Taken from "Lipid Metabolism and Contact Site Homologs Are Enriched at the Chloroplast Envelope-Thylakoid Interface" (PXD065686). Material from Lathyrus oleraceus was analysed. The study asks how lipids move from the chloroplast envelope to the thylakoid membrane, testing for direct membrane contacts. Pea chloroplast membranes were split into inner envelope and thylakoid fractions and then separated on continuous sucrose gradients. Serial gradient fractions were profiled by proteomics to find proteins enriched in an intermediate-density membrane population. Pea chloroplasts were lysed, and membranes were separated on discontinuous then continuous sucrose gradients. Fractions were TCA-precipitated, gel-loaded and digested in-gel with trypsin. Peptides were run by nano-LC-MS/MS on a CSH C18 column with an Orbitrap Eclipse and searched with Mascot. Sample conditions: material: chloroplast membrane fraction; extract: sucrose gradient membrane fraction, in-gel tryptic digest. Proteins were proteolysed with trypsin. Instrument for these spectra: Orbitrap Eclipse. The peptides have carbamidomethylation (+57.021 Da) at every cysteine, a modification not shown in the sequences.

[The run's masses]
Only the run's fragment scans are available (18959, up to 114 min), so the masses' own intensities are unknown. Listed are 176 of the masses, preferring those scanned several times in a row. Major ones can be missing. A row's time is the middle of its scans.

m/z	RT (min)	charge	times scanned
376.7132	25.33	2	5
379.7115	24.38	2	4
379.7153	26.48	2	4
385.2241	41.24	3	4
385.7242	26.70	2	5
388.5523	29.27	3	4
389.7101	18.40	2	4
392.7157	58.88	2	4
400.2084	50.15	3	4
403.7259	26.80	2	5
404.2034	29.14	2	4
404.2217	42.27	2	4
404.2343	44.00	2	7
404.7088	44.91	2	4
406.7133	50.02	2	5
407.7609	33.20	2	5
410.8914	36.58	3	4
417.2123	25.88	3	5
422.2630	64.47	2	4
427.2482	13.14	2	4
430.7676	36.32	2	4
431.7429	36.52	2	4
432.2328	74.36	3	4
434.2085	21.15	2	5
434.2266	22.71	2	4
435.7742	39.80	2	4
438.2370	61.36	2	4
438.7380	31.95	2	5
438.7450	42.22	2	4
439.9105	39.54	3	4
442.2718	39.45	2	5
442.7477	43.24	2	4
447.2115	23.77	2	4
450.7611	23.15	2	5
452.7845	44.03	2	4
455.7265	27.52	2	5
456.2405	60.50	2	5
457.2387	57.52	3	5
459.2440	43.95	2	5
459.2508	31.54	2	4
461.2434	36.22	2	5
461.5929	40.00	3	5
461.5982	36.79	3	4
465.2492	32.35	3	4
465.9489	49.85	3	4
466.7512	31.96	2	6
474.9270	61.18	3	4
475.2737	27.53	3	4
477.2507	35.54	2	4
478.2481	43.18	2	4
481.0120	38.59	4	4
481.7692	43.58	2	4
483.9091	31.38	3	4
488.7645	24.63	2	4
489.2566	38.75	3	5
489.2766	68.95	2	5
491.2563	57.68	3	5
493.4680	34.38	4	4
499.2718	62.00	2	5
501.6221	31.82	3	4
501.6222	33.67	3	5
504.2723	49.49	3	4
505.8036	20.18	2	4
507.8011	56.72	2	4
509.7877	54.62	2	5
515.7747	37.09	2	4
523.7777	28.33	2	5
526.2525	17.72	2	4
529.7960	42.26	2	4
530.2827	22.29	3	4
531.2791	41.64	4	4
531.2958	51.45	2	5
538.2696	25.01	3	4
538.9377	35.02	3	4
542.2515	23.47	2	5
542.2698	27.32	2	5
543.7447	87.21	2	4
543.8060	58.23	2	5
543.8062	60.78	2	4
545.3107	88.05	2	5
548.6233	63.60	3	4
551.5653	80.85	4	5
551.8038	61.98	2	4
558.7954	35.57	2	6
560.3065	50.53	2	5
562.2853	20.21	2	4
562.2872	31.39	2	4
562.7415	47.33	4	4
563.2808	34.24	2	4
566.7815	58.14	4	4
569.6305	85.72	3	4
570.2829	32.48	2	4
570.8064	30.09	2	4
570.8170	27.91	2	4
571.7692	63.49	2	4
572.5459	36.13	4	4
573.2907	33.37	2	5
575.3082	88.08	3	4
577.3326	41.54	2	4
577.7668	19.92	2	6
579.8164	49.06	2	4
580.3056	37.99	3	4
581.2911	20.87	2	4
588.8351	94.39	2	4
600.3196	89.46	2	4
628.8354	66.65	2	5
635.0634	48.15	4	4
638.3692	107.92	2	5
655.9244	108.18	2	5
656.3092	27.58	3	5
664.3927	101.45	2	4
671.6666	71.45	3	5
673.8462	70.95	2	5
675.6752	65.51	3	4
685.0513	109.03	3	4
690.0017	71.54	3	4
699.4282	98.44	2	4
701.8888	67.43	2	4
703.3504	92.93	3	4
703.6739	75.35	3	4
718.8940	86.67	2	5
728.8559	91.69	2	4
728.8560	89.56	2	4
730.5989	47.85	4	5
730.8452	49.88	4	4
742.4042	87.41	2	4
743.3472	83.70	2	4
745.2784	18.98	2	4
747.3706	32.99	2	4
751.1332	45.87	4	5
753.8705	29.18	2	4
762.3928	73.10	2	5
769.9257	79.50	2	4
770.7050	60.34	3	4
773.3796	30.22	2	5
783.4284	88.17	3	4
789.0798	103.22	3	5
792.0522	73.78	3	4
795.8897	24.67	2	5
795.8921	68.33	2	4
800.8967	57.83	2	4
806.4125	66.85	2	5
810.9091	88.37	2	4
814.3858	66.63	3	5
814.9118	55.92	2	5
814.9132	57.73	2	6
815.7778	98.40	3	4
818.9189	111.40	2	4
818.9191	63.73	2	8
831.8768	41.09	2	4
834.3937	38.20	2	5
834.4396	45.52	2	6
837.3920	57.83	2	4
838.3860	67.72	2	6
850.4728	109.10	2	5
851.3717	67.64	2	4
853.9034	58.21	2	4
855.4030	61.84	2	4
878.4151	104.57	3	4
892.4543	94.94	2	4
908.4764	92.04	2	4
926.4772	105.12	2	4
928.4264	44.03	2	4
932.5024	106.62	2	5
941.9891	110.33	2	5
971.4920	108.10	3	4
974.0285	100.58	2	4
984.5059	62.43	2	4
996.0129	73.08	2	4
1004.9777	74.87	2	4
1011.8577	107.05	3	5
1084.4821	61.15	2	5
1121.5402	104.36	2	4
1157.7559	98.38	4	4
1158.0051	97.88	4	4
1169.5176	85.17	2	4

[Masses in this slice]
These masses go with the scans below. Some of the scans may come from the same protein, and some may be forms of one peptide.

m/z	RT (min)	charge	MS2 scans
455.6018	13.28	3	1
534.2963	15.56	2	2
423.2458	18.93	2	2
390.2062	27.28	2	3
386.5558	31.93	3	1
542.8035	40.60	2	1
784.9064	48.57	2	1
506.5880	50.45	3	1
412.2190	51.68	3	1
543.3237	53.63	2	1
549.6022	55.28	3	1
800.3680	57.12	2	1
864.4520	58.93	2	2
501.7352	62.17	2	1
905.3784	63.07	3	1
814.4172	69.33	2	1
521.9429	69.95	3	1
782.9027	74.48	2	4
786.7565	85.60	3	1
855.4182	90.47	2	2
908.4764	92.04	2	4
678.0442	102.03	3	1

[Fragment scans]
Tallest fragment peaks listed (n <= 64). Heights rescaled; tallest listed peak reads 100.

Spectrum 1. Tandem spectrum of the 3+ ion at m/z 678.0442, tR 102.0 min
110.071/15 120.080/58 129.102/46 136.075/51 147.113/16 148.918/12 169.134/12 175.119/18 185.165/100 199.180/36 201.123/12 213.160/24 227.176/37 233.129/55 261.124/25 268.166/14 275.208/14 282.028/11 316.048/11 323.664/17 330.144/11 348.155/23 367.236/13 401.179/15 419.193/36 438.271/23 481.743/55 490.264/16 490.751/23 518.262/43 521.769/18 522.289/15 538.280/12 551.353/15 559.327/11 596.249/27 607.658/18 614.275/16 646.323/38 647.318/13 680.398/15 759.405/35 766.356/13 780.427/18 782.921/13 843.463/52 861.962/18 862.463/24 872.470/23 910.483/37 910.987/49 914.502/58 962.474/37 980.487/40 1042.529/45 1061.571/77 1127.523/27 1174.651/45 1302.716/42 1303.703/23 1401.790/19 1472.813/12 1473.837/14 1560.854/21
Annotated peaks:
- 147.11: y1 +K
- 275.21: y2 +K
- 438.27: y3 +Y
- 551.35: y4 +I
- 680.40: y5 +E
- 843.46: y6 +Y
- 914.50: y7 +A
- 1061.57: y8 +F
- 1174.65: y9 +L
- 1302.72: y10 +Q
- 1401.79: y11 +V
- 1472.81: y12 +A
- 780.43: y13++ +S
- 861.96: y14++ +Y
- 910.48: y15++ +P
- 213.16: b2 +VI
- 129.10: y1-H2O
- 522.29: y8-H2O++
- 185.17: a2
- 330.14: internal-PYS-H2O
- 348.16: internal-PYS
- 419.19: internal-PYSA
- 518.26: internal-PYSAV
- 646.32: internal-PYSAVQ
- 120.08: immonium F
- 136.08: immonium Y
- 862.46: y14++ 13C
- 910.99: y15++ 13C
Possible identities: {"VIPYSAVQLFAYEIYKK": "99%"}
Protein: Uncharacterized protein (KIW84_076701, A0A9D4W0K0)

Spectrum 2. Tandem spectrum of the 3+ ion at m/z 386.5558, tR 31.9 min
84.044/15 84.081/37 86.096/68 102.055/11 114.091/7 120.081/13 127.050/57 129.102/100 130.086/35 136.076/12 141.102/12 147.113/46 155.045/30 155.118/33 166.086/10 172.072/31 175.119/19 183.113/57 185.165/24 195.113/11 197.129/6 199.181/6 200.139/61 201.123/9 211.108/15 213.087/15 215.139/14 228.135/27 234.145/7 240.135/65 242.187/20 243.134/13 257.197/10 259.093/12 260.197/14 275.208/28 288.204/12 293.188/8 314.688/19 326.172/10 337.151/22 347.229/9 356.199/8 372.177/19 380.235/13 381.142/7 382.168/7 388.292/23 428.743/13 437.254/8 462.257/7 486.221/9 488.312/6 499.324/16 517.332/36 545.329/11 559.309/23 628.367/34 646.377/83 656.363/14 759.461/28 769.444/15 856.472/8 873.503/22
Annotated peaks:
- 147.11: y1 +K
- 275.21: y2 +K
- 388.29: y3 +L
- 517.33: y4 +E
- 646.38: y5 +E
- 759.46: y6 +I
- 380.24: y6++
- 873.50: y7 +N
- 437.25: y7++
- 172.07: b2 +GN
- 129.10: y1-H2O
- 130.09: y1-NH3
- 257.20: y2-H2O
- 499.32: y4-H2O
- 628.37: y5-H2O
- 314.69: y5-H2O++
- 856.47: y7-NH3
- 428.74: y7-NH3++
- 155.05: b2-NH3
- 382.17: b4-NH3
- 372.18: internal-IEE
- 486.22: internal-NIEE
- 84.04: immonium E-H2O
- 84.08: immonium K-NH3
- 86.10: immonium L/I
- 102.06: immonium E
Possible identities: {"GNINIEELKK": "99%"}
Protein: Glycine dehydrogenase (decarboxylating), mitochondrial (GDCSP, P26969)

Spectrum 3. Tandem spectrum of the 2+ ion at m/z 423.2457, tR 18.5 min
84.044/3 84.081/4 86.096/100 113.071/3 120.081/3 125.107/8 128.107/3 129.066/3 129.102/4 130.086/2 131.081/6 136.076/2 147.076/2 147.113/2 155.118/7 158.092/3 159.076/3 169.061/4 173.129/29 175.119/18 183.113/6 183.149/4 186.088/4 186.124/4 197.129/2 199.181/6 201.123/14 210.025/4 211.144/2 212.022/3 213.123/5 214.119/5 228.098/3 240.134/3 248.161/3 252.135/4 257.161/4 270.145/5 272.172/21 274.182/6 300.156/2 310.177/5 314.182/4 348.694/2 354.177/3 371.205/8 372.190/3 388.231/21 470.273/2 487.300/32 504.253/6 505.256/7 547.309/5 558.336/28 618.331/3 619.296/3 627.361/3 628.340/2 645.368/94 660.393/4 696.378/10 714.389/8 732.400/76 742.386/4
Annotated peaks:
- 175.12: y1 +R
- 388.23: y3 +NV
- 487.30: y4 +V
- 558.34: y5 +A
- 645.37: y6 +S
- 732.40: y7 +S
- 201.12: b2 +LS
- 158.09: y1-NH3
- 257.16: y2-NH3
- 371.21: y3-NH3
- 470.27: y4-NH3
- 627.36: y6-H2O
- 628.34: y6-NH3
- 314.18: y6-H2O++
- 714.39: y7-H2O
- 183.11: b2-H2O
- 270.15: b3-H2O
- 173.13: a2
- 131.08: internal-SA-CO
- 159.08: internal-SA
- 186.12: internal-VN-CO
- 214.12: internal-VN
- 372.19: internal-SAVN
- 86.10: immonium L/I
Possible identities: {"LSSAVNVR": "99%"}
Protein: Protein translocase subunit SecA (KIW84_052581, A0A9D5AFF7)

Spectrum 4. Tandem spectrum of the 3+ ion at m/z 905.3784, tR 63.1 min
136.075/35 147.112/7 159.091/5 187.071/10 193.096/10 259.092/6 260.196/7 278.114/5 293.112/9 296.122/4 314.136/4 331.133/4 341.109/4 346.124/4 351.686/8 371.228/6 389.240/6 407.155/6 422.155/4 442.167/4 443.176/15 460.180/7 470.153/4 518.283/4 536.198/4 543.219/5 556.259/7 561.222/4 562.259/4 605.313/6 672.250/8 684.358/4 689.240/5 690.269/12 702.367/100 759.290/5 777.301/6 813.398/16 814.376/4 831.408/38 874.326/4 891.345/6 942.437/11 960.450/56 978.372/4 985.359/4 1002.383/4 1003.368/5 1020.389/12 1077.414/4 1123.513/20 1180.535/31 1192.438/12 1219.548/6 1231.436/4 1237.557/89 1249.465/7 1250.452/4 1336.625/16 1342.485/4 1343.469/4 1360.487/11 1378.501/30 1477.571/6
Annotated peaks:
- 147.11: y1 +K
- 260.20: y2 +L
- 389.24: y3 +E
- 518.28: y4 +E
- 605.31: y5 +S
- 702.37: y6 +P
- 351.69: y6++
- 831.41: y7 +E
- 960.45: y8 +E
- 1123.51: y9 +Y
- 562.26: y9++
- 1180.54: y10 +G
- 1237.56: y11 +G
- 1336.63: y12 +V
- 460.18: b4
- 690.27: b6 +TE
- 777.30: b7 +S
- 891.35: b8 +N
- 1020.39: b9 +E
- 1077.41: b10 +G
- 1192.44: b11 +D
- 1249.47: b12 +G
- 1378.50: b13 +E
- 1477.57: b14 +V
- 371.23: y3-H2O
- 684.36: y6-H2O
- 813.40: y7-H2O
- 814.38: y7-NH3
- 942.44: y8-H2O
- 1219.55: y11-H2O
- 442.17: b4-H2O
- 543.22: b5-H2O
- 759.29: b7-H2O
- 874.33: b8-NH3
- 1002.38: b9-H2O
- 1003.37: b9-NH3
- 1360.49: b13-H2O
- 187.07: internal-EG
- 259.09: internal-EE
- 278.11: internal-GGY
- 293.11: internal-YE
- 296.12: internal-EPS-H2O
- 314.14: internal-EPS
- 346.12: internal-SEE
- 407.16: internal-GGYE
- 422.16: internal-YEE
- 443.18: internal-EEPS
- 556.26: internal-PSEEL
- 136.08: immonium Y
- 159.09: immonium W
Possible identities: {"WGSETESNEGDGEVGGYEEPSEELK": "98%"}
Protein: RNA-binding protein cp31b (KIW84_041942, A0A9D4XEC0)

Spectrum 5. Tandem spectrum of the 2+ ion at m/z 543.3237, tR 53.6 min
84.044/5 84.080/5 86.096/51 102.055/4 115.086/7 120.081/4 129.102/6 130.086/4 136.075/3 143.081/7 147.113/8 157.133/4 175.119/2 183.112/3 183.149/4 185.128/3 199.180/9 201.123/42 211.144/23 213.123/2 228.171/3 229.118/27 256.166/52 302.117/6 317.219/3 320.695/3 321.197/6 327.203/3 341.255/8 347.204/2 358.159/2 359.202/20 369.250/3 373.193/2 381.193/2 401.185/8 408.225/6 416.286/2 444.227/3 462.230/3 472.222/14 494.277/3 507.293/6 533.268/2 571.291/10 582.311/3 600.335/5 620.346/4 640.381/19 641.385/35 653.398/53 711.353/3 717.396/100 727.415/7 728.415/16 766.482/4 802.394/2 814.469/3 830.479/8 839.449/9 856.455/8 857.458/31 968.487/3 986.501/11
Annotated peaks:
- 147.11: y1 +K
- 317.22: y3 +AV
- 416.29: y4 +V
- 620.35: y6 +GM[Oxidation]
- 717.40: y7 +P
- 359.20: y7++
- 830.48: y8 +I
- 143.08: b2 +AA
- 256.17: b3 +L
- 369.25: b4 +I
- 129.10: y1-H2O
- 130.09: y1-NH3
- 653.40: y7-CH4SO
- 327.20: y7-CH4SO++
- 766.48: y8-CH4SO
- 115.09: a2
- 228.17: a3
- 341.26: a4
- 302.12: internal-PGM[Oxidation]
- 401.19: internal-PGM[Oxidation]V
- 472.22: internal-PGM[Oxidation]VA
- 571.29: internal-PGM[Oxidation]VAV
- 84.08: immonium K-NH3
- 86.10: immonium L/I
Possible identities: {"AALIPGM[Oxidation]VAVK": "99%"}
Protein: Homoserine kinase (KIW84_020019, A0A9D4Y642)
Probably co-isolated: VEESPPWIK, charge 2, m/z 542.79; its peaks: b2 229.12, b3 358.16, y5 640.38, y6 727.42, y7 856.46

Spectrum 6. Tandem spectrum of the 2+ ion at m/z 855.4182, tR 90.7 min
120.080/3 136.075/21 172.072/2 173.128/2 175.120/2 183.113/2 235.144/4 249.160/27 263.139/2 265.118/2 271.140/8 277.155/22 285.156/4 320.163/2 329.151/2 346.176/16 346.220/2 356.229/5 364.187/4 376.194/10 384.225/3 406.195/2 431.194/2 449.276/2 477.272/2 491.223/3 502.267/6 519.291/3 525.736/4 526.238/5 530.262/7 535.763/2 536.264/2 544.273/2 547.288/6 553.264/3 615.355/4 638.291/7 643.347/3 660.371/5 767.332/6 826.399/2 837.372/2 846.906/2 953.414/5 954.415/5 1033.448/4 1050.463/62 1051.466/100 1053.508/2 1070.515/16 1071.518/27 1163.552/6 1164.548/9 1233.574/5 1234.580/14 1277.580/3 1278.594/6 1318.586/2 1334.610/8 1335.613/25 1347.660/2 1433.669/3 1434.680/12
Annotated peaks:
- 175.12: y1 +R
- 376.19: y3 +NS
- 491.22: y4 +D
- 638.29: y5 +F
- 767.33: y6 +E
- 953.41: y7 +W
- 1050.46: y8 +P
- 525.74: y8++
- 1163.55: y9 +L
- 1277.58: y10 +N
- 1334.61: y11 +G
- 1433.67: y12 +V
- 277.16: b2 +IY
- 547.29: b5 +VGN
- 660.37: b6 +L
- 1033.45: y8-NH3
- 530.26: b5-NH3
- 643.35: b6-NH3
- 249.16: a2
- 519.29: a5
- 846.91: p-NH3++
- 172.07: internal-GN
- 235.14: internal-YV-CO
- 263.14: internal-YV
- 271.14: internal-VGN
- 285.16: internal-GNL
- 320.16: internal-YVG
- 384.23: internal-VGNL
- 120.08: immonium F
- 136.08: immonium Y
- 526.24: y8++ 13C
- 954.42: y7 13C
Possible identities: {"IYVGNLPWEFDNSR": "99%"}
Protein: RNA-binding protein cp31b (KIW84_041942, A0A9D4XEC0)

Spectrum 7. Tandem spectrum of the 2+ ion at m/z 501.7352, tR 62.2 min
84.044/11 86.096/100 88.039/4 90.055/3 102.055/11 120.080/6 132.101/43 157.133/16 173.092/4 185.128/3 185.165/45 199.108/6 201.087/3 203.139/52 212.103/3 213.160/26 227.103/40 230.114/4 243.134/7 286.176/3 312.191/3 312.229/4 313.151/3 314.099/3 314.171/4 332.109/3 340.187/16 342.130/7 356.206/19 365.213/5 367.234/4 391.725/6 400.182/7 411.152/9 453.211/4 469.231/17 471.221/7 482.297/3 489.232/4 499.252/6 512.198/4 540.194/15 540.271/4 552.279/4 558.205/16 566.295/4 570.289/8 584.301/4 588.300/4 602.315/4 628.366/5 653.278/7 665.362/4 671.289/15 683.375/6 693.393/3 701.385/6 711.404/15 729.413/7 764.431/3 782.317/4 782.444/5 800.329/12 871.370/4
Annotated peaks:
- 132.10: y1 +I
- 203.14: y2 +A
- 332.11: b3 +ESD
- 558.21: b5 +PE
- 671.29: b6 +I
- 800.33: b7 +E
- 871.37: b8 +A
- 185.13: y2-H2O
- 314.17: y3-H2O
- 314.10: b3-H2O
- 411.15: b4-H2O
- 540.19: b5-H2O
- 653.28: b6-H2O
- 782.32: b7-H2O
- 102.06: a1
- 173.09: internal-EA-CO
- 199.11: internal-PE-CO
- 201.09: internal-EA
- 227.10: internal-PE
- 243.13: internal-EI
- 340.19: internal-PEI
- 342.13: internal-DPE
- 469.23: internal-PEIE
- 540.27: internal-PEIEA
- 84.04: immonium E-H2O
- 86.10: immonium L/I
- 88.04: immonium D
Possible identities: {"ESDPEIEAI": "99%"}
Protein: Uncharacterized protein (KIW84_024496, A0A9D5B7S8)

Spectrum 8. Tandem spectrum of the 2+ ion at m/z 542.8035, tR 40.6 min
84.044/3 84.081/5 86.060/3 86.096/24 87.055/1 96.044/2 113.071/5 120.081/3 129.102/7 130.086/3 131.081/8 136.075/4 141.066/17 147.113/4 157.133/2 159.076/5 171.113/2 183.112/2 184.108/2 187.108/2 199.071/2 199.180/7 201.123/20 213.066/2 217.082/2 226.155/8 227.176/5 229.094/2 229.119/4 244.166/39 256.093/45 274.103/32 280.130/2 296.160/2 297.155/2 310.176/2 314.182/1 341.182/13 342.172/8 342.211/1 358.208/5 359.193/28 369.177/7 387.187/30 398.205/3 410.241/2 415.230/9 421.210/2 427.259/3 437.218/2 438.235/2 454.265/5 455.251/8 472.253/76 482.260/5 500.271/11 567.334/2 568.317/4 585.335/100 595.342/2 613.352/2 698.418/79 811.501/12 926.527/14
Annotated peaks:
- 147.11: y1 +K
- 244.17: y2 +P
- 358.21: y3 +N
- 415.23: y4 +G
- 472.25: y5 +G
- 585.34: y6 +L
- 698.42: y7 +I
- 811.50: y8 +I
- 926.53: y9 +D
- 159.08: b2 +GT
- 274.10: b3 +D
- 387.19: b4 +I
- 500.27: b5 +I
- 613.35: b6 +L
- 129.10: y1-H2O
- 130.09: y1-NH3
- 226.16: y2-H2O
- 341.18: y3-NH3
- 398.21: y4-NH3
- 455.25: y9-NH3++
- 141.07: b2-H2O
- 256.09: b3-H2O
- 369.18: b4-H2O
- 482.26: b5-H2O
- 595.34: b6-H2O
- 131.08: a2
- 359.19: a4
- 171.11: internal-LG
- 199.07: internal-TD-H2O
- 199.18: internal-II-CO
- 201.12: internal-DI-CO
- 217.08: internal-TD
- 227.18: internal-II
- 229.09: internal-GGN
- 229.12: internal-DI
- 84.08: immonium K-NH3
- 86.10: immonium L/I
- 87.06: immonium N
Possible identities: {"GTDIILGGNPK": "99%"}
Protein: Protein translocase subunit SecA (KIW84_052581, A0A9D5AFF7)

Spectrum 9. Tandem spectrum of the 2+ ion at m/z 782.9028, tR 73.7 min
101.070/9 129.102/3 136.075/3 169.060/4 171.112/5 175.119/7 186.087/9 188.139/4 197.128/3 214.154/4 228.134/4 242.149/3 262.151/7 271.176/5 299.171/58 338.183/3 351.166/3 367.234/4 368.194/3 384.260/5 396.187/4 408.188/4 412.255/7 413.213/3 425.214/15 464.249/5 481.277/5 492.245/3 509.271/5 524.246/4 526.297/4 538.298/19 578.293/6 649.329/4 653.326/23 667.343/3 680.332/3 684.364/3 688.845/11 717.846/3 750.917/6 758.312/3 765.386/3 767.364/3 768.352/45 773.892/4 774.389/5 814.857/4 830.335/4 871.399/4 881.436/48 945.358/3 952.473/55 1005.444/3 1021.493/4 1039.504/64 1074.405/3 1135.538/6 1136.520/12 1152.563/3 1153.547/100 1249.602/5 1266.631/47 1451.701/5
Annotated peaks:
- 175.12: y1 +R
- 262.15: y2 +S
- 425.21: y3 +Y
- 538.30: y4 +I
- 653.33: y5 +N[Deamidated]
- 768.35: y6 +D
- 881.44: y7 +I
- 952.47: y8 +A
- 1039.50: y9 +S
- 1153.55: y10 +N
- 1266.63: y11 +L
- 1451.70: y13 +GQ
- 171.11: b2 +IG
- 299.17: b3 +Q
- 412.26: b4 +L
- 526.30: b5 +N
- 684.36: b7 +SA
- 408.19: y3-NH3
- 1021.49: y9-H2O
- 1135.54: y10-H2O
- 1136.52: y10-NH3
- 1249.60: y11-NH3
- 688.85: y12-H2O++
- 717.85: y13-NH3++
- 509.27: b5-NH3
- 667.34: b7-NH3
- 271.18: a3
- 384.26: a4
- 773.89: p-H2O++
- 774.39: p-NH3++
- 186.09: internal-GQ
- 214.15: internal-QL-CO
- 228.13: internal-LN
- 242.15: internal-QL
- 413.21: internal-GQLN
- 101.07: immonium Q
- 136.08: immonium Y
Possible identities: {"IGQLNSAIDN[Deamidated]IYSR": "99%"}
Protein: Uncharacterized protein (KIW84_024496, A0A9D5B7S8)

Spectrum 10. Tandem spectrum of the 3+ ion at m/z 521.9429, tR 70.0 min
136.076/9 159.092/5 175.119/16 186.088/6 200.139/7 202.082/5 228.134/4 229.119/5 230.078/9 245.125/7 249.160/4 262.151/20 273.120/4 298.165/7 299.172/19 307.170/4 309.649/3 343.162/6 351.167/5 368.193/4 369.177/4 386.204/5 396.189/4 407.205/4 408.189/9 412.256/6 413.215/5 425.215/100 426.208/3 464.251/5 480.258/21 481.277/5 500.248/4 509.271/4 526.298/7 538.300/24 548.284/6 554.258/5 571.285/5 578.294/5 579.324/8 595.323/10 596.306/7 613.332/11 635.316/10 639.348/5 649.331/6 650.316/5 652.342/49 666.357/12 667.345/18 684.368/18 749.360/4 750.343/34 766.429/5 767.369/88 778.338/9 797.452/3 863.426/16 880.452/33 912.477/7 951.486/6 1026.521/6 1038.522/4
Relative to scan 9, the neutral mass is about 0.98 Da lighter. Recurring here: that scan's b3, b4, b5, b7, y1, y2, y3 and y4. Shifted by that mass: scan 9's y5 to 652.34, y6 to 767.37, y7 to 880.45, y8 to 951.49, y9 to 1038.52.
Annotated peaks:
- 175.12: y1 +R
- 262.15: y2 +S
- 425.22: y3 +Y
- 538.30: y4 +I
- 652.34: y5 +N
- 767.37: y6 +D
- 880.45: y7 +I
- 951.49: y8 +A
- 1038.52: y9 +S
- 299.17: b3 +IGQ
- 412.26: b4 +L
- 526.30: b5 +N
- 613.33: b6 +S
- 684.37: b7 +A
- 797.45: b8 +I
- 912.48: b9 +D
- 1026.52: b10 +N
- 245.13: y2-NH3
- 407.21: y3-H2O
- 408.19: y3-NH3
- 635.32: y5-NH3
- 749.36: y6-H2O
- 750.34: y6-NH3
- 863.43: y7-NH3
- 509.27: b5-NH3
- 595.32: b6-H2O
- 596.31: b6-NH3
- 666.36: b7-H2O
- 667.35: b7-NH3
- 186.09: internal-GQ
- 200.14: internal-LN-CO
- 202.08: internal-NS
- 228.13: internal-LN
- 229.12: internal-ID
- 230.08: internal-DN
- 273.12: internal-NSA
- 343.16: internal-IDN
- 386.20: internal-LNSA
- 413.22: internal-GQLN
- 136.08: immonium Y
Possible identities: {"IGQLNSAIDNIYSR": "99%"}
Protein: Uncharacterized protein (KIW84_024496, A0A9D5B7S8)

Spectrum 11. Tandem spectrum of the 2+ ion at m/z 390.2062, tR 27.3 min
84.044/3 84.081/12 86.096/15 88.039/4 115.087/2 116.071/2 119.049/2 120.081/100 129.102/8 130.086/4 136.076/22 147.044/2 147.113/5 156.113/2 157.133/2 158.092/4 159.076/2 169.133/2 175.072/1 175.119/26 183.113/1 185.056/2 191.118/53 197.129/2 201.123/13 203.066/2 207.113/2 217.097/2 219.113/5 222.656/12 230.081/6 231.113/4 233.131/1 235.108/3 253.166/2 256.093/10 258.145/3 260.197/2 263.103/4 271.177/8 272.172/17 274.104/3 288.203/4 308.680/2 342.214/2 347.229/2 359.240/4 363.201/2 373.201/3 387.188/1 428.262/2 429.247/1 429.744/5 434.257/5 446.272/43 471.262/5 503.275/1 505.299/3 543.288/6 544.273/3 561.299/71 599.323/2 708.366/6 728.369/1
Annotated peaks:
- 175.12: y1 +R
- 288.20: y2 +L
- 359.24: y3 +A
- 446.27: y4 +S
- 561.30: y5 +D
- 708.37: y6 +F
- 219.11: b2 +AF
- 158.09: y1-NH3
- 271.18: y2-NH3
- 342.21: y3-NH3
- 428.26: y4-H2O
- 429.25: y4-NH3
- 543.29: y5-H2O
- 544.27: y5-NH3
- 191.12: a2
- 159.08: internal-SA
- 175.07: internal-DS-CO
- 185.06: internal-DS-H2O
- 203.07: internal-DS
- 235.11: internal-FD-CO
- 256.09: internal-DSA-H2O
- 263.10: internal-FD
- 274.10: internal-DSA
- 387.19: internal-DSAL
- 86.10: immonium L/I
- 88.04: immonium D
- 120.08: immonium F
Possible identities: {"AFDSALR": "99%"}
Protein: RNA-binding protein cp31b (KIW84_041942, A0A9D4XEC0)

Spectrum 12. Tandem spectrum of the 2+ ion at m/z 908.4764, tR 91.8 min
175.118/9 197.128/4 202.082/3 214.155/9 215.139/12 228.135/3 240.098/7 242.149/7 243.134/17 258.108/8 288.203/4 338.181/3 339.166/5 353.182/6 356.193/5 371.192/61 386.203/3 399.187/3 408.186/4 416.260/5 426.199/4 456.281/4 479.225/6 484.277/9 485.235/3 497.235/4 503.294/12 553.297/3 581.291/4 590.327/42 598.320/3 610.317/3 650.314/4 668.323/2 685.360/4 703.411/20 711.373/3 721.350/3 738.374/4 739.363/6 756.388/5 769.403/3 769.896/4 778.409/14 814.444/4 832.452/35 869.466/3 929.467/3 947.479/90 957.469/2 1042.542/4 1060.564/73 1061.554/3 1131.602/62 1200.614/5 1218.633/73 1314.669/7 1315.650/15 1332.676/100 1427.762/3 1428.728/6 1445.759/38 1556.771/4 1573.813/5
Annotated peaks:
- 175.12: y1 +R
- 288.20: y2 +L
- 416.26: y3 +Q
- 503.29: y4 +S
- 590.33: y5 +S
- 703.41: y6 +I
- 832.45: y7 +E
- 947.48: y8 +D
- 1060.56: y9 +I
- 1131.60: y10 +A
- 1218.63: y11 +S
- 1332.68: y12 +N
- 1445.76: y13 +L
- 1573.81: y14 +Q
- 243.13: b2 +IE
- 371.19: b3 +Q
- 484.28: b4 +L
- 598.32: b5 +N
- 756.39: b7 +SA
- 869.47: b8 +I
- 814.44: y7-H2O
- 929.47: y8-H2O
- 1200.61: y11-H2O
- 1314.67: y12-H2O
- 1315.65: y12-NH3
- 1428.73: y13-NH3
- 778.41: y14-H2O++
- 353.18: b3-H2O
- 581.29: b5-NH3
- 668.32: b6-NH3
- 738.37: b7-H2O
- 739.36: b7-NH3
- 215.14: a2
- 456.28: a4
- 202.08: internal-NS
- 214.16: internal-QL-CO
- 228.14: internal-LN
- 240.10: internal-EQ-H2O
- 242.15: internal-QL
- 258.11: internal-EQ
- 356.19: internal-QLN
- 386.20: internal-LNSA
- 485.24: internal-EQLN
Possible identities: {"IEQLNSAIDEISSQLR": "99%"}
Protein: glyceraldehyde-3-phosphate dehydrogenase (NADP(+)) (phosphorylating) (KIW84_050286, A0A9D4WKT7)

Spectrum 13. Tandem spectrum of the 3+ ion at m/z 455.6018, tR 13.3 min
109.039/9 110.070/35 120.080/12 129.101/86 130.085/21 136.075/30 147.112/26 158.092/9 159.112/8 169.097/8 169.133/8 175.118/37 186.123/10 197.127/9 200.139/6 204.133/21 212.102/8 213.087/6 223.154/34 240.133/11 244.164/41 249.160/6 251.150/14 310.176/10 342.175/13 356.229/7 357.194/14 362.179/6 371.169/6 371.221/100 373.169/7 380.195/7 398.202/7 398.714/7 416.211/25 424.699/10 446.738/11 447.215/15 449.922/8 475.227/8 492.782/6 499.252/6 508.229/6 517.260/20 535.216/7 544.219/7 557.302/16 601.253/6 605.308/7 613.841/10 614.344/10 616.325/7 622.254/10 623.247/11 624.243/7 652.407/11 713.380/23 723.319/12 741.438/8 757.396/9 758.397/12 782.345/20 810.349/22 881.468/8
Annotated peaks:
- 147.11: y1 +K
- 204.13: y2 +G
- 416.21: y4 +PD
- 517.26: y5 +T
- 616.33: y6 +V
- 713.38: y7 +P
- 357.19: y7++
- 881.47: y9 +PA
- 356.23: b3 +KQV
- 652.41: b6 +KPA
- 129.10: y1-H2O
- 130.09: y1-NH3
- 186.12: y2-H2O
- 398.20: y4-H2O
- 499.25: y5-H2O
- 240.13: b2-NH3
- 120.08: b2-H2O++
- 449.92: p-NH3+++
Possible identities: {"KQVKPAPVTPDGK": "99%"}
Protein: Uncharacterized protein (KIW84_030090, A0A9D5AYX4)

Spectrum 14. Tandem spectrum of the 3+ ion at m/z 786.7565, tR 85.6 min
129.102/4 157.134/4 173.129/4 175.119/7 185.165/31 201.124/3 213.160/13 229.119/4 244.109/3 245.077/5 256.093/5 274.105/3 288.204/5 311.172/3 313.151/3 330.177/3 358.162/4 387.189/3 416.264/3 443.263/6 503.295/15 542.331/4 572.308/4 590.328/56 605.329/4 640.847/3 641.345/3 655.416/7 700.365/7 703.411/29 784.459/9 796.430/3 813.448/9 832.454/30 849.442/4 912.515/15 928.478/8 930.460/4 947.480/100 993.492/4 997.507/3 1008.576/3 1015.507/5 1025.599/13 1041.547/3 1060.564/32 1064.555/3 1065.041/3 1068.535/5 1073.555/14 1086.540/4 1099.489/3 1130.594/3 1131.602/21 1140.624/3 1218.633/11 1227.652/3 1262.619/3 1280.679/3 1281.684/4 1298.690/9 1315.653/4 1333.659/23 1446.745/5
Relative to scan 12, the neutral mass is about 542.31 Da heavier. Shared peaks include that scan's y4, y5, y6, y7, y8, y9, y10 and y11. Moved by the same mass: scan 12's b5 to 1140.62 (b10 here), b7 to 1298.69 (b12 here).
Annotated peaks:
- 175.12: y1 +R
- 288.20: y2 +L
- 416.26: y3 +Q
- 503.30: y4 +S
- 590.33: y5 +S
- 703.41: y6 +I
- 832.45: y7 +E
- 947.48: y8 +D
- 1060.56: y9 +I
- 1131.60: y10 +A
- 1218.63: y11 +S
- 1333.66: y12 +N[Deamidated]
- 1446.75: y13 +L
- 1073.56: y19++
- 213.16: b2 +VL
- 542.33: b5 +SNK
- 655.42: b6 +I
- 784.46: b7 +E
- 912.52: b8 +Q
- 1025.60: b9 +L
- 1140.62: b10 +N[Deamidated]
- 1227.65: b11 +S
- 1298.69: b12 +A
- 930.46: y8-NH3
- 1315.65: y12-H2O
- 1064.56: y19-H2O++
- 1065.04: y19-NH3++
- 1008.58: b9-NH3
- 605.33: b11-H2O++
- 1280.68: b12-H2O
- 640.85: b12-H2O++
- 641.35: b12-NH3++
- 185.17: a2
- 173.13: internal-LS-CO
- 201.12: internal-LS
- 229.12: internal-LN[Deamidated]
- 245.08: internal-DE
- 256.09: internal-N[Deamidated]SA-H2O
- 274.11: internal-N[Deamidated]SA
- 330.18: internal-SNK
- 358.16: internal-IDE
- 387.19: internal-LN[Deamidated]SA
- 443.26: internal-LSNK
- 1281.68: b12-H2O 13C
Possible identities: {"VLSNKIEQLN[Deamidated]SAIDEISSQLR": "99%"}
Protein: glyceraldehyde-3-phosphate dehydrogenase (NADP(+)) (phosphorylating) (KIW84_050286, A0A9D4WKT7)

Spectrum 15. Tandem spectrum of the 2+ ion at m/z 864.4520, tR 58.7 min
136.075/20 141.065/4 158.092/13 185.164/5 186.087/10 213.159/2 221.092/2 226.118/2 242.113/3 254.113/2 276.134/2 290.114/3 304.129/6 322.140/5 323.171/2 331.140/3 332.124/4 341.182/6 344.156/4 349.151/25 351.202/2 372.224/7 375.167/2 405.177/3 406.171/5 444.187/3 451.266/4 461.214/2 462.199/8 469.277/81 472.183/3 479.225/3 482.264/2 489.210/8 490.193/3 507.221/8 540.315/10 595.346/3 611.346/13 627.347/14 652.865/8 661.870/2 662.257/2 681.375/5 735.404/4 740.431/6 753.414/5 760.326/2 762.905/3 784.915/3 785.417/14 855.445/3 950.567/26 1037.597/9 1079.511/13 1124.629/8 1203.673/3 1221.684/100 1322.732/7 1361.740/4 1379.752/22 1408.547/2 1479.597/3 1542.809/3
Annotated peaks:
- 372.22: y3 +PQK
- 469.28: y4 +P
- 540.32: y5 +A
- 627.35: y6 +S
- 740.43: y7 +L
- 950.57: y9 +PL
- 1037.60: y10 +S
- 1124.63: y11 +S
- 1221.68: y12 +P
- 611.35: y12++
- 1322.73: y13 +T
- 661.87: y13++
- 1379.75: y14 +G
- 1542.81: y15 +Y
- 186.09: b2 +NA
- 349.15: b3 +Y
- 406.17: b4 +G
- 507.22: b5 +T
- 451.27: y4-H2O
- 1203.67: y12-H2O
- 652.87: y13-H2O++
- 1361.74: y14-H2O
- 681.38: y14-H2O++
- 762.91: y15-H2O++
- 331.14: b3-H2O
- 332.12: b3-NH3
- 489.21: b5-H2O
- 490.19: b5-NH3
- 760.33: b8-H2O
- 158.09: a2
- 479.23: a5
- 855.45: p-H2O++
- 221.09: internal-YG
- 226.12: internal-PQ
- 304.13: internal-YGT-H2O
- 322.14: internal-YGT
- 323.17: internal-PPQ
- 482.26: internal-PSSPL
- 595.35: internal-PSSPLL
- 136.08: immonium Y
Possible identities: {"NAYGTPSSPLLSAPPQK": "99%"}
Protein: Thylakoid lumenal protein TL20.3, chloroplastic (KIW84_025236, A0A9D4YLC0)

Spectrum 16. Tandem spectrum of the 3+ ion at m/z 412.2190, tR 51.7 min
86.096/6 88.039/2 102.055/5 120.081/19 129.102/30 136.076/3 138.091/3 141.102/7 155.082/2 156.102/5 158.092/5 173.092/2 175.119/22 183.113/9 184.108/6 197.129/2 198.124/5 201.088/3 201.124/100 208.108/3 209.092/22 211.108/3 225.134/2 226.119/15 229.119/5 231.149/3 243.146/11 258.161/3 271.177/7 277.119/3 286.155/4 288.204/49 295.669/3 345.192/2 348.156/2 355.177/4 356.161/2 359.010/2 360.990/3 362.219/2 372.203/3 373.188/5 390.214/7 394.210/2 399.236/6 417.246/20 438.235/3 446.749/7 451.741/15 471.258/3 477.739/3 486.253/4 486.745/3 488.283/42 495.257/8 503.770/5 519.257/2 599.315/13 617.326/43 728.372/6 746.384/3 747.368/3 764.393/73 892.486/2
Annotated peaks:
- 175.12: y1 +R
- 288.20: y2 +I
- 417.25: y3 +E
- 488.28: y4 +A
- 617.33: y5 +E
- 764.39: y6 +F
- 892.49: y7 +K
- 446.75: y7++
- 503.77: y8++ +N
- 229.12: b2 +DL
- 471.26: b4 +NK
- 747.37: b6 +FE
- 158.09: y1-NH3
- 271.18: y2-NH3
- 399.24: y3-H2O
- 599.32: y5-H2O
- 746.38: y6-H2O
- 438.24: y7-NH3++
- 495.26: y8-NH3++
- 211.11: b2-H2O
- 88.04: a1
- 201.12: a2
- 173.09: internal-EA-CO
- 201.09: internal-EA
- 243.15: internal-NK
- 277.12: internal-FE
- 348.16: internal-FEA
- 390.21: internal-NKF
- 519.26: internal-NKFE
- 86.10: immonium L/I
- 102.06: immonium E
- 120.08: immonium F
Possible identities: {"DLNKFEAEIR": "99%"}
Protein: Thylakoid lumenal protein TL20.3, chloroplastic (KIW84_025236, A0A9D4YLC0)

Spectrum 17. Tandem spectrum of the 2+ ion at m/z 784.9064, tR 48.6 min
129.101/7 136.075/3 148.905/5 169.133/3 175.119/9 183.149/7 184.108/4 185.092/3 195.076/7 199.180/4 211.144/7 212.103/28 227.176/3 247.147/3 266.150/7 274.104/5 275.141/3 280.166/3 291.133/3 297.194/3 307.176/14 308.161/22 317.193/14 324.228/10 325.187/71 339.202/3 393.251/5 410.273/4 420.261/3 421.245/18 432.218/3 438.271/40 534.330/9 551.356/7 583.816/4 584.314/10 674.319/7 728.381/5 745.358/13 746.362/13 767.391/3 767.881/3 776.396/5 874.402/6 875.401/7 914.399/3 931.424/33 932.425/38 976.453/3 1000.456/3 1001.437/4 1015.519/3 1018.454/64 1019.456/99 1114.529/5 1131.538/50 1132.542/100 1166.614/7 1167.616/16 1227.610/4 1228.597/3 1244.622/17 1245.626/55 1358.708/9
Annotated peaks:
- 175.12: y1 +R
- 317.19: y3 +AA
- 432.22: y4 +D
- 674.32: y6 +NQ
- 745.36: y7 +A
- 874.40: y8 +E
- 931.42: y9 +G
- 1018.45: y10 +S
- 1131.54: y11 +I
- 1244.62: y12 +L
- 212.10: b2 +NP
- 325.19: b3 +L
- 438.27: b4 +L
- 551.36: b5 +I
- 914.40: y9-NH3
- 1001.44: y10-NH3
- 195.08: b2-NH3
- 307.18: b3-H2O
- 308.16: b3-NH3
- 420.26: b4-H2O
- 421.25: b4-NH3
- 534.33: b5-NH3
- 184.11: a2
- 297.19: a3
- 410.27: a4
- 776.40: p-NH3++
- 183.15: internal-PL-CO
- 199.18: internal-LL-CO
- 211.14: internal-PL
- 227.18: internal-LL
- 274.10: internal-SGE
- 324.23: internal-PLL
- 875.40: y8 13C
- 932.43: y9 13C
Possible identities: {"NPLLISGEANQDAAR": "99%"}
Protein: Protein translocase subunit SecA (KIW84_052581, A0A9D5AFF7)

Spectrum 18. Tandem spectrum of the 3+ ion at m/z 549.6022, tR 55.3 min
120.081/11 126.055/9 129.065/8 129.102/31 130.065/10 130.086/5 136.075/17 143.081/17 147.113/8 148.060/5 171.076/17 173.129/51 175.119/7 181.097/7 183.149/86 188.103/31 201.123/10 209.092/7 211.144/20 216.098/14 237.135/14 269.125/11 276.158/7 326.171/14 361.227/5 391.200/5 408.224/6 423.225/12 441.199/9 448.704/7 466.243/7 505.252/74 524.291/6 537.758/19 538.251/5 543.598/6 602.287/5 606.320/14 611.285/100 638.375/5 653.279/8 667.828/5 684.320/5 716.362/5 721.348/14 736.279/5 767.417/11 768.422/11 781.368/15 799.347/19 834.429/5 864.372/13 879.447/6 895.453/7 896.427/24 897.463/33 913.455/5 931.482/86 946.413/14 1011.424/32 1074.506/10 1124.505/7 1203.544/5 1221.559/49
Annotated peaks:
- 148.06: y1 +E
- 276.16: y2 +K
- 423.23: y3 +F
- 538.25: y4 +D
- 653.28: y5 +D
- 781.37: y6 +K
- 448.70: y7++ +D
- 1011.42: y8 +D
- 1124.51: y9 +I
- 1221.56: y10 +P
- 611.29: y10++
- 667.83: y11++ +I
- 716.36: y12++ +P
- 216.10: b2 +NT
- 1203.54: y10-H2O
- 602.29: y10-H2O++
- 408.22: b4-H2O
- 188.10: a2
- 543.60: p-H2O+++
- 326.17: internal-PID
- 391.20: internal-DFK
- 441.20: internal-PIDD
- 684.32: internal-PIDDKD
- 120.08: immonium F
Possible identities: {"NTPIPIDDKDDFKE": "99%"}
Protein: Sodium/pyruvate cotransporter bass2 (KIW84_041444, A0A9D5ALA9)

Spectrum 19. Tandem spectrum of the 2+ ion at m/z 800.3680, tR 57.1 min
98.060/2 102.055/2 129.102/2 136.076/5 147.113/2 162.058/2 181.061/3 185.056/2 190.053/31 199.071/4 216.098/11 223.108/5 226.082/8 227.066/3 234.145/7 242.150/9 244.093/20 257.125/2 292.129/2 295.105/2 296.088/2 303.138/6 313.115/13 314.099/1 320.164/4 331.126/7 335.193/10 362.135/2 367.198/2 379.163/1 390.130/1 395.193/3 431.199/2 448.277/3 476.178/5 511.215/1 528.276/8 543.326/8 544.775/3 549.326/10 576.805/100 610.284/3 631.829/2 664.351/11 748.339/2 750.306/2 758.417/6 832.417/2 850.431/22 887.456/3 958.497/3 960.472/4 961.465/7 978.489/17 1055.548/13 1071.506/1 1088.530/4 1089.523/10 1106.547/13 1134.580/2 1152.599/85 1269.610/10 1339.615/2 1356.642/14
Annotated peaks:
- 147.11: y1 +K
- 234.15: y2 +S
- 335.19: y3 +T
- 448.28: y4 +L
- 549.33: y5 +T
- 664.35: y6 +D
- 850.43: y7 +W
- 978.49: y8 +Q
- 1106.55: y9 +Q
- 1269.61: y10 +Y
- 1356.64: y11 +S
- 244.09: b2 +NE
- 331.13: b3 +S
- 750.31: b6 +YQQ
- 129.10: y1-H2O
- 832.42: y7-H2O
- 960.47: y8-H2O
- 961.47: y8-NH3
- 1088.53: y9-H2O
- 1089.52: y9-NH3
- 544.78: y9-H2O++
- 1339.62: y11-NH3
- 226.08: b2-H2O
- 227.07: b2-NH3
- 313.12: b3-H2O
- 314.10: b3-NH3
- 476.18: b4-H2O
- 216.10: a2
- 257.13: internal-QQ
- 292.13: internal-YQ
- 379.16: internal-SYQ
- 102.06: immonium E
- 136.08: immonium Y
Possible identities: {"NESYQQWDTLTSK": "99%"}
Protein: Maltose excess protein 1 (KIW84_075003, A0A9D4VSV7)

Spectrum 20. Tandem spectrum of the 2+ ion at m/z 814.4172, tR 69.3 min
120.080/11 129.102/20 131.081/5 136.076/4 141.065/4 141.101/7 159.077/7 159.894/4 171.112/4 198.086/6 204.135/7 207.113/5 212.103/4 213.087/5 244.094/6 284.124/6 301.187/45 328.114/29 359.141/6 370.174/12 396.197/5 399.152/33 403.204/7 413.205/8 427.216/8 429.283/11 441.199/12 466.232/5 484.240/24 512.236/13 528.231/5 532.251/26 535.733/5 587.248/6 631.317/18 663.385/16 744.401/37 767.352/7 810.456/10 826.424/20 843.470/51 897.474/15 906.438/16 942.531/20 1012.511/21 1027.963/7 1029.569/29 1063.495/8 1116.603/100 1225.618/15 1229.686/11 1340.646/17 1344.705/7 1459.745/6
Annotated peaks:
- 403.20: y3 +NNR
- 532.25: y4 +E
- 631.32: y5 +V
- 744.40: y6 +L
- 843.47: y7 +V
- 942.53: y8 +V
- 1029.57: y9 +S
- 1116.60: y10 +S
- 1229.69: y11 +I
- 1344.71: y12 +D
- 1459.75: y13 +D
- 284.12: b3 +APD
- 399.15: b4 +D
- 512.24: b5 +I
- 767.35: b8-H2O
- 141.10: a2
- 484.24: a5
- 213.09: internal-PD
- 244.09: internal-EN
- 328.11: internal-PDD
- 441.20: internal-PDDI
- 528.23: internal-PDDIS
Possible identities: {"APDDISSVVLVENNR": "99%"}
Protein: DCC family protein At1g52590, chloroplastic (KIW84_058302, A0A9D4X6Y1)

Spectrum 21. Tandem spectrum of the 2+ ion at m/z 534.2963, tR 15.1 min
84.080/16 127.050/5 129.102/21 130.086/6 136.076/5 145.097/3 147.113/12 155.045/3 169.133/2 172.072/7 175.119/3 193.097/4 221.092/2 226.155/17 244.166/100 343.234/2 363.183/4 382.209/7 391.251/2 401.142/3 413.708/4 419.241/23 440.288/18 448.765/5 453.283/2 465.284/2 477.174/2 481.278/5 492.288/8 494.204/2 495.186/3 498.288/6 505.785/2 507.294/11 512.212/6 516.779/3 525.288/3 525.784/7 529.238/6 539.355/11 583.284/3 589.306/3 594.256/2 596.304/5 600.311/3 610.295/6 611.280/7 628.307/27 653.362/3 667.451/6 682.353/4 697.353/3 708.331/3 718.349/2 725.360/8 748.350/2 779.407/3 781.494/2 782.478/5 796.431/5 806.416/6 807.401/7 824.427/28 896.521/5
Annotated peaks:
- 147.11: y1 +K
- 244.17: y2 +P
- 343.23: y3 +V
- 440.29: y4 +P
- 539.36: y5 +V
- 667.45: y6 +K
- 781.49: y7 +N
- 391.25: y7++
- 896.52: y8 +N[Deamidated]
- 448.77: y8++
- 505.79: y9++ +N
- 172.07: b2 +GN
- 401.14: b4 +N[Deamidated]N
- 529.24: b5 +K
- 628.31: b6 +V
- 725.36: b7 +P
- 363.18: b7++
- 824.43: b8 +V
- 129.10: y1-H2O
- 130.09: y1-NH3
- 226.16: y2-H2O
- 155.05: b2-NH3
- 512.21: b5-NH3
- 610.30: b6-H2O
- 611.28: b6-NH3
- 708.33: b7-NH3
- 806.42: b8-H2O
- 807.40: b8-NH3
- 600.31: a6
- 796.43: a8
- 525.29: p-H2O++
- 525.78: p-NH3++
- 84.08: immonium K-NH3
Possible identities: {"GNN[Deamidated]NKVPVPK": "80%", "GNNN[Deamidated]KVPVPK": "15%"}
Protein: Uncharacterized protein (KIW84_024496, A0A9D5B7S8)

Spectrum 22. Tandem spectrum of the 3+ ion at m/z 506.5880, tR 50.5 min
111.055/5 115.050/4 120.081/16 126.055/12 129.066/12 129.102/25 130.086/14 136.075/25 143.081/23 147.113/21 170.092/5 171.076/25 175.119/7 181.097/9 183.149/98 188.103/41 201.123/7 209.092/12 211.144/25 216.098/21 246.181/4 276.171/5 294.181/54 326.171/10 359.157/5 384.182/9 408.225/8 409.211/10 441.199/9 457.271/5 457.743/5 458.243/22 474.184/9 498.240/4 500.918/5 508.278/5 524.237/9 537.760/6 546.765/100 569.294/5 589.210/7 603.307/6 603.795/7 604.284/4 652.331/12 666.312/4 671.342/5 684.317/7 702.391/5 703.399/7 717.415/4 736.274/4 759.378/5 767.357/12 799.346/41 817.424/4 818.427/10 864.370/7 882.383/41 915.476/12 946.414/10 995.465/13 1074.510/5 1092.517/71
Relative to scan 18, this peptide measures about 129.04 Da lighter. Shared peaks include that scan's b2. Moved by the same mass: that scan's y2 to 147.11 (y1 here), y3 to 294.18 (y2 here), y4 to 409.21 (y3 here), y5 to 524.24 (y4 here), y6 to 652.33 (y5 here).
Annotated peaks:
- 147.11: y1 +K
- 294.18: y2 +F
- 409.21: y3 +D
- 524.24: y4 +D
- 652.33: y5 +K
- 767.36: y6 +D
- 384.18: y6++
- 882.38: y7 +D
- 995.47: y8 +I
- 498.24: y8++
- 1092.52: y9 +P
- 546.77: y9++
- 603.31: y10++ +I
- 216.10: b2 +NT
- 129.10: y1-H2O
- 130.09: y1-NH3
- 276.17: y2-H2O
- 864.37: y7-H2O
- 1074.51: y9-H2O
- 537.76: y9-H2O++
- 408.23: b4-H2O
- 604.28: b11-NH3++
- 188.10: a2
- 500.92: p-NH3+++
- 759.38: p++
- 183.15: internal-PI-CO
- 211.14: internal-PI
- 326.17: internal-PID
- 359.16: internal-DDK
- 441.20: internal-PIDD
- 474.18: internal-DDKD
- 569.29: internal-PIDDK
- 684.32: internal-PIDDKD
- 120.08: immonium F
Possible identities: {"NTPIPIDDKDDFK": "99%"}
Protein: Sodium/pyruvate cotransporter bass2 (KIW84_041444, A0A9D5ALA9)

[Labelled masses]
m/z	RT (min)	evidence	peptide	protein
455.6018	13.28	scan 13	KQVKPAPVTPDGK	Uncharacterized protein (A0A9D5AYX4)
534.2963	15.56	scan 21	GNN[Deamidated]NKVPVPK (site uncertain)	Uncharacterized protein (A0A9D5B7S8)
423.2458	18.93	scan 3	LSSAVNVR	Protein translocase subunit SecA (A0A9D5AFF7)
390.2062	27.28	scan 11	AFDSALR	RNA-binding protein cp31b (A0A9D4XEC0)
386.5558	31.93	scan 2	GNINIEELKK	GDCSP
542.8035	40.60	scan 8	GTDIILGGNPK	Protein translocase subunit SecA (A0A9D5AFF7)
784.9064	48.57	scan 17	NPLLISGEANQDAAR	Protein translocase subunit SecA (A0A9D5AFF7)
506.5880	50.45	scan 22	NTPIPIDDKDDFK	Sodium/pyruvate cotransporter bass2 (A0A9D5ALA9)
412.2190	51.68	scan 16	DLNKFEAEIR	Thylakoid lumenal protein TL20.3, chloroplastic (A0A9D4YLC0)
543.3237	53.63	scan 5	AALIPGM[Oxidation]VAVK	Homoserine kinase (A0A9D4Y642)
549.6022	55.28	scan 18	NTPIPIDDKDDFKE	Sodium/pyruvate cotransporter bass2 (A0A9D5ALA9)
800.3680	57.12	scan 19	NESYQQWDTLTSK	Maltose excess protein 1 (A0A9D4VSV7)
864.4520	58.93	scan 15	NAYGTPSSPLLSAPPQK	Thylakoid lumenal protein TL20.3, chloroplastic (A0A9D4YLC0)
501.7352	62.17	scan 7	ESDPEIEAI	Uncharacterized protein (A0A9D5B7S8)
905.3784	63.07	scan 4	WGSETESNEGDGEVGGYEEPSEELK	RNA-binding protein cp31b (A0A9D4XEC0)
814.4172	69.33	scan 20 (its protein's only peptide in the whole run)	APDDISSVVLVENNR	DCC family protein At1g52590, chloroplastic (A0A9D4X6Y1) (rests on one peptide)
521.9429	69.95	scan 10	IGQLNSAIDNIYSR	Uncharacterized protein (A0A9D5B7S8)
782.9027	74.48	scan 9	IGQLNSAIDN[Deamidated]IYSR	Uncharacterized protein (A0A9D5B7S8)
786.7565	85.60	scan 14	VLSNKIEQLN[Deamidated]SAIDEISSQLR	glyceraldehyde-3-phosphate dehydrogenase (NADP(+)) (phosphorylating) (A0A9D4WKT7)
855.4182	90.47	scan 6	IYVGNLPWEFDNSR	RNA-binding protein cp31b (A0A9D4XEC0)
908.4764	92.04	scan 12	IEQLNSAIDEISSQLR	glyceraldehyde-3-phosphate dehydrogenase (NADP(+)) (phosphorylating) (A0A9D4WKT7)
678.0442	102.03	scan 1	VIPYSAVQLFAYEIYKK	Uncharacterized protein (A0A9D4W0K0)

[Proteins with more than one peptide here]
- Scans 3, 8 and 17: 3 peptides of Protein translocase subunit SecA (KIW84_052581, A0A9D5AFF7). These scans cover residues 331-345, 603-613 and 1043-1050 of its 1099 residues.
- Scans 4, 6 and 11: 3 peptides of RNA-binding protein cp31b (KIW84_041942, A0A9D4XEC0). These scans cover residues 89-113 and 203-223 of its 292 residues.
- Scans 7, 9, 10 and 21: 3 peptides of Uncharacterized protein (KIW84_024496, A0A9D5B7S8). These scans cover residues 138-151 and 154-172 of its 172 residues.
- Scans 12 and 14: 2 peptides of glyceraldehyde-3-phosphate dehydrogenase (NADP(+)) (phosphorylating) (KIW84_050286, A0A9D4WKT7). These scans cover residues 125-145 of its 636 residues.
- Scans 15 and 16: 2 peptides of Thylakoid lumenal protein TL20.3, chloroplastic (KIW84_025236, A0A9D4YLC0). These scans cover residues 72-81 and 227-243 of its 261 residues.
- Scans 18 and 22: 2 peptides of Sodium/pyruvate cotransporter bass2 (KIW84_041444, A0A9D5ALA9). These scans cover residues 403-416 of its 416 residues.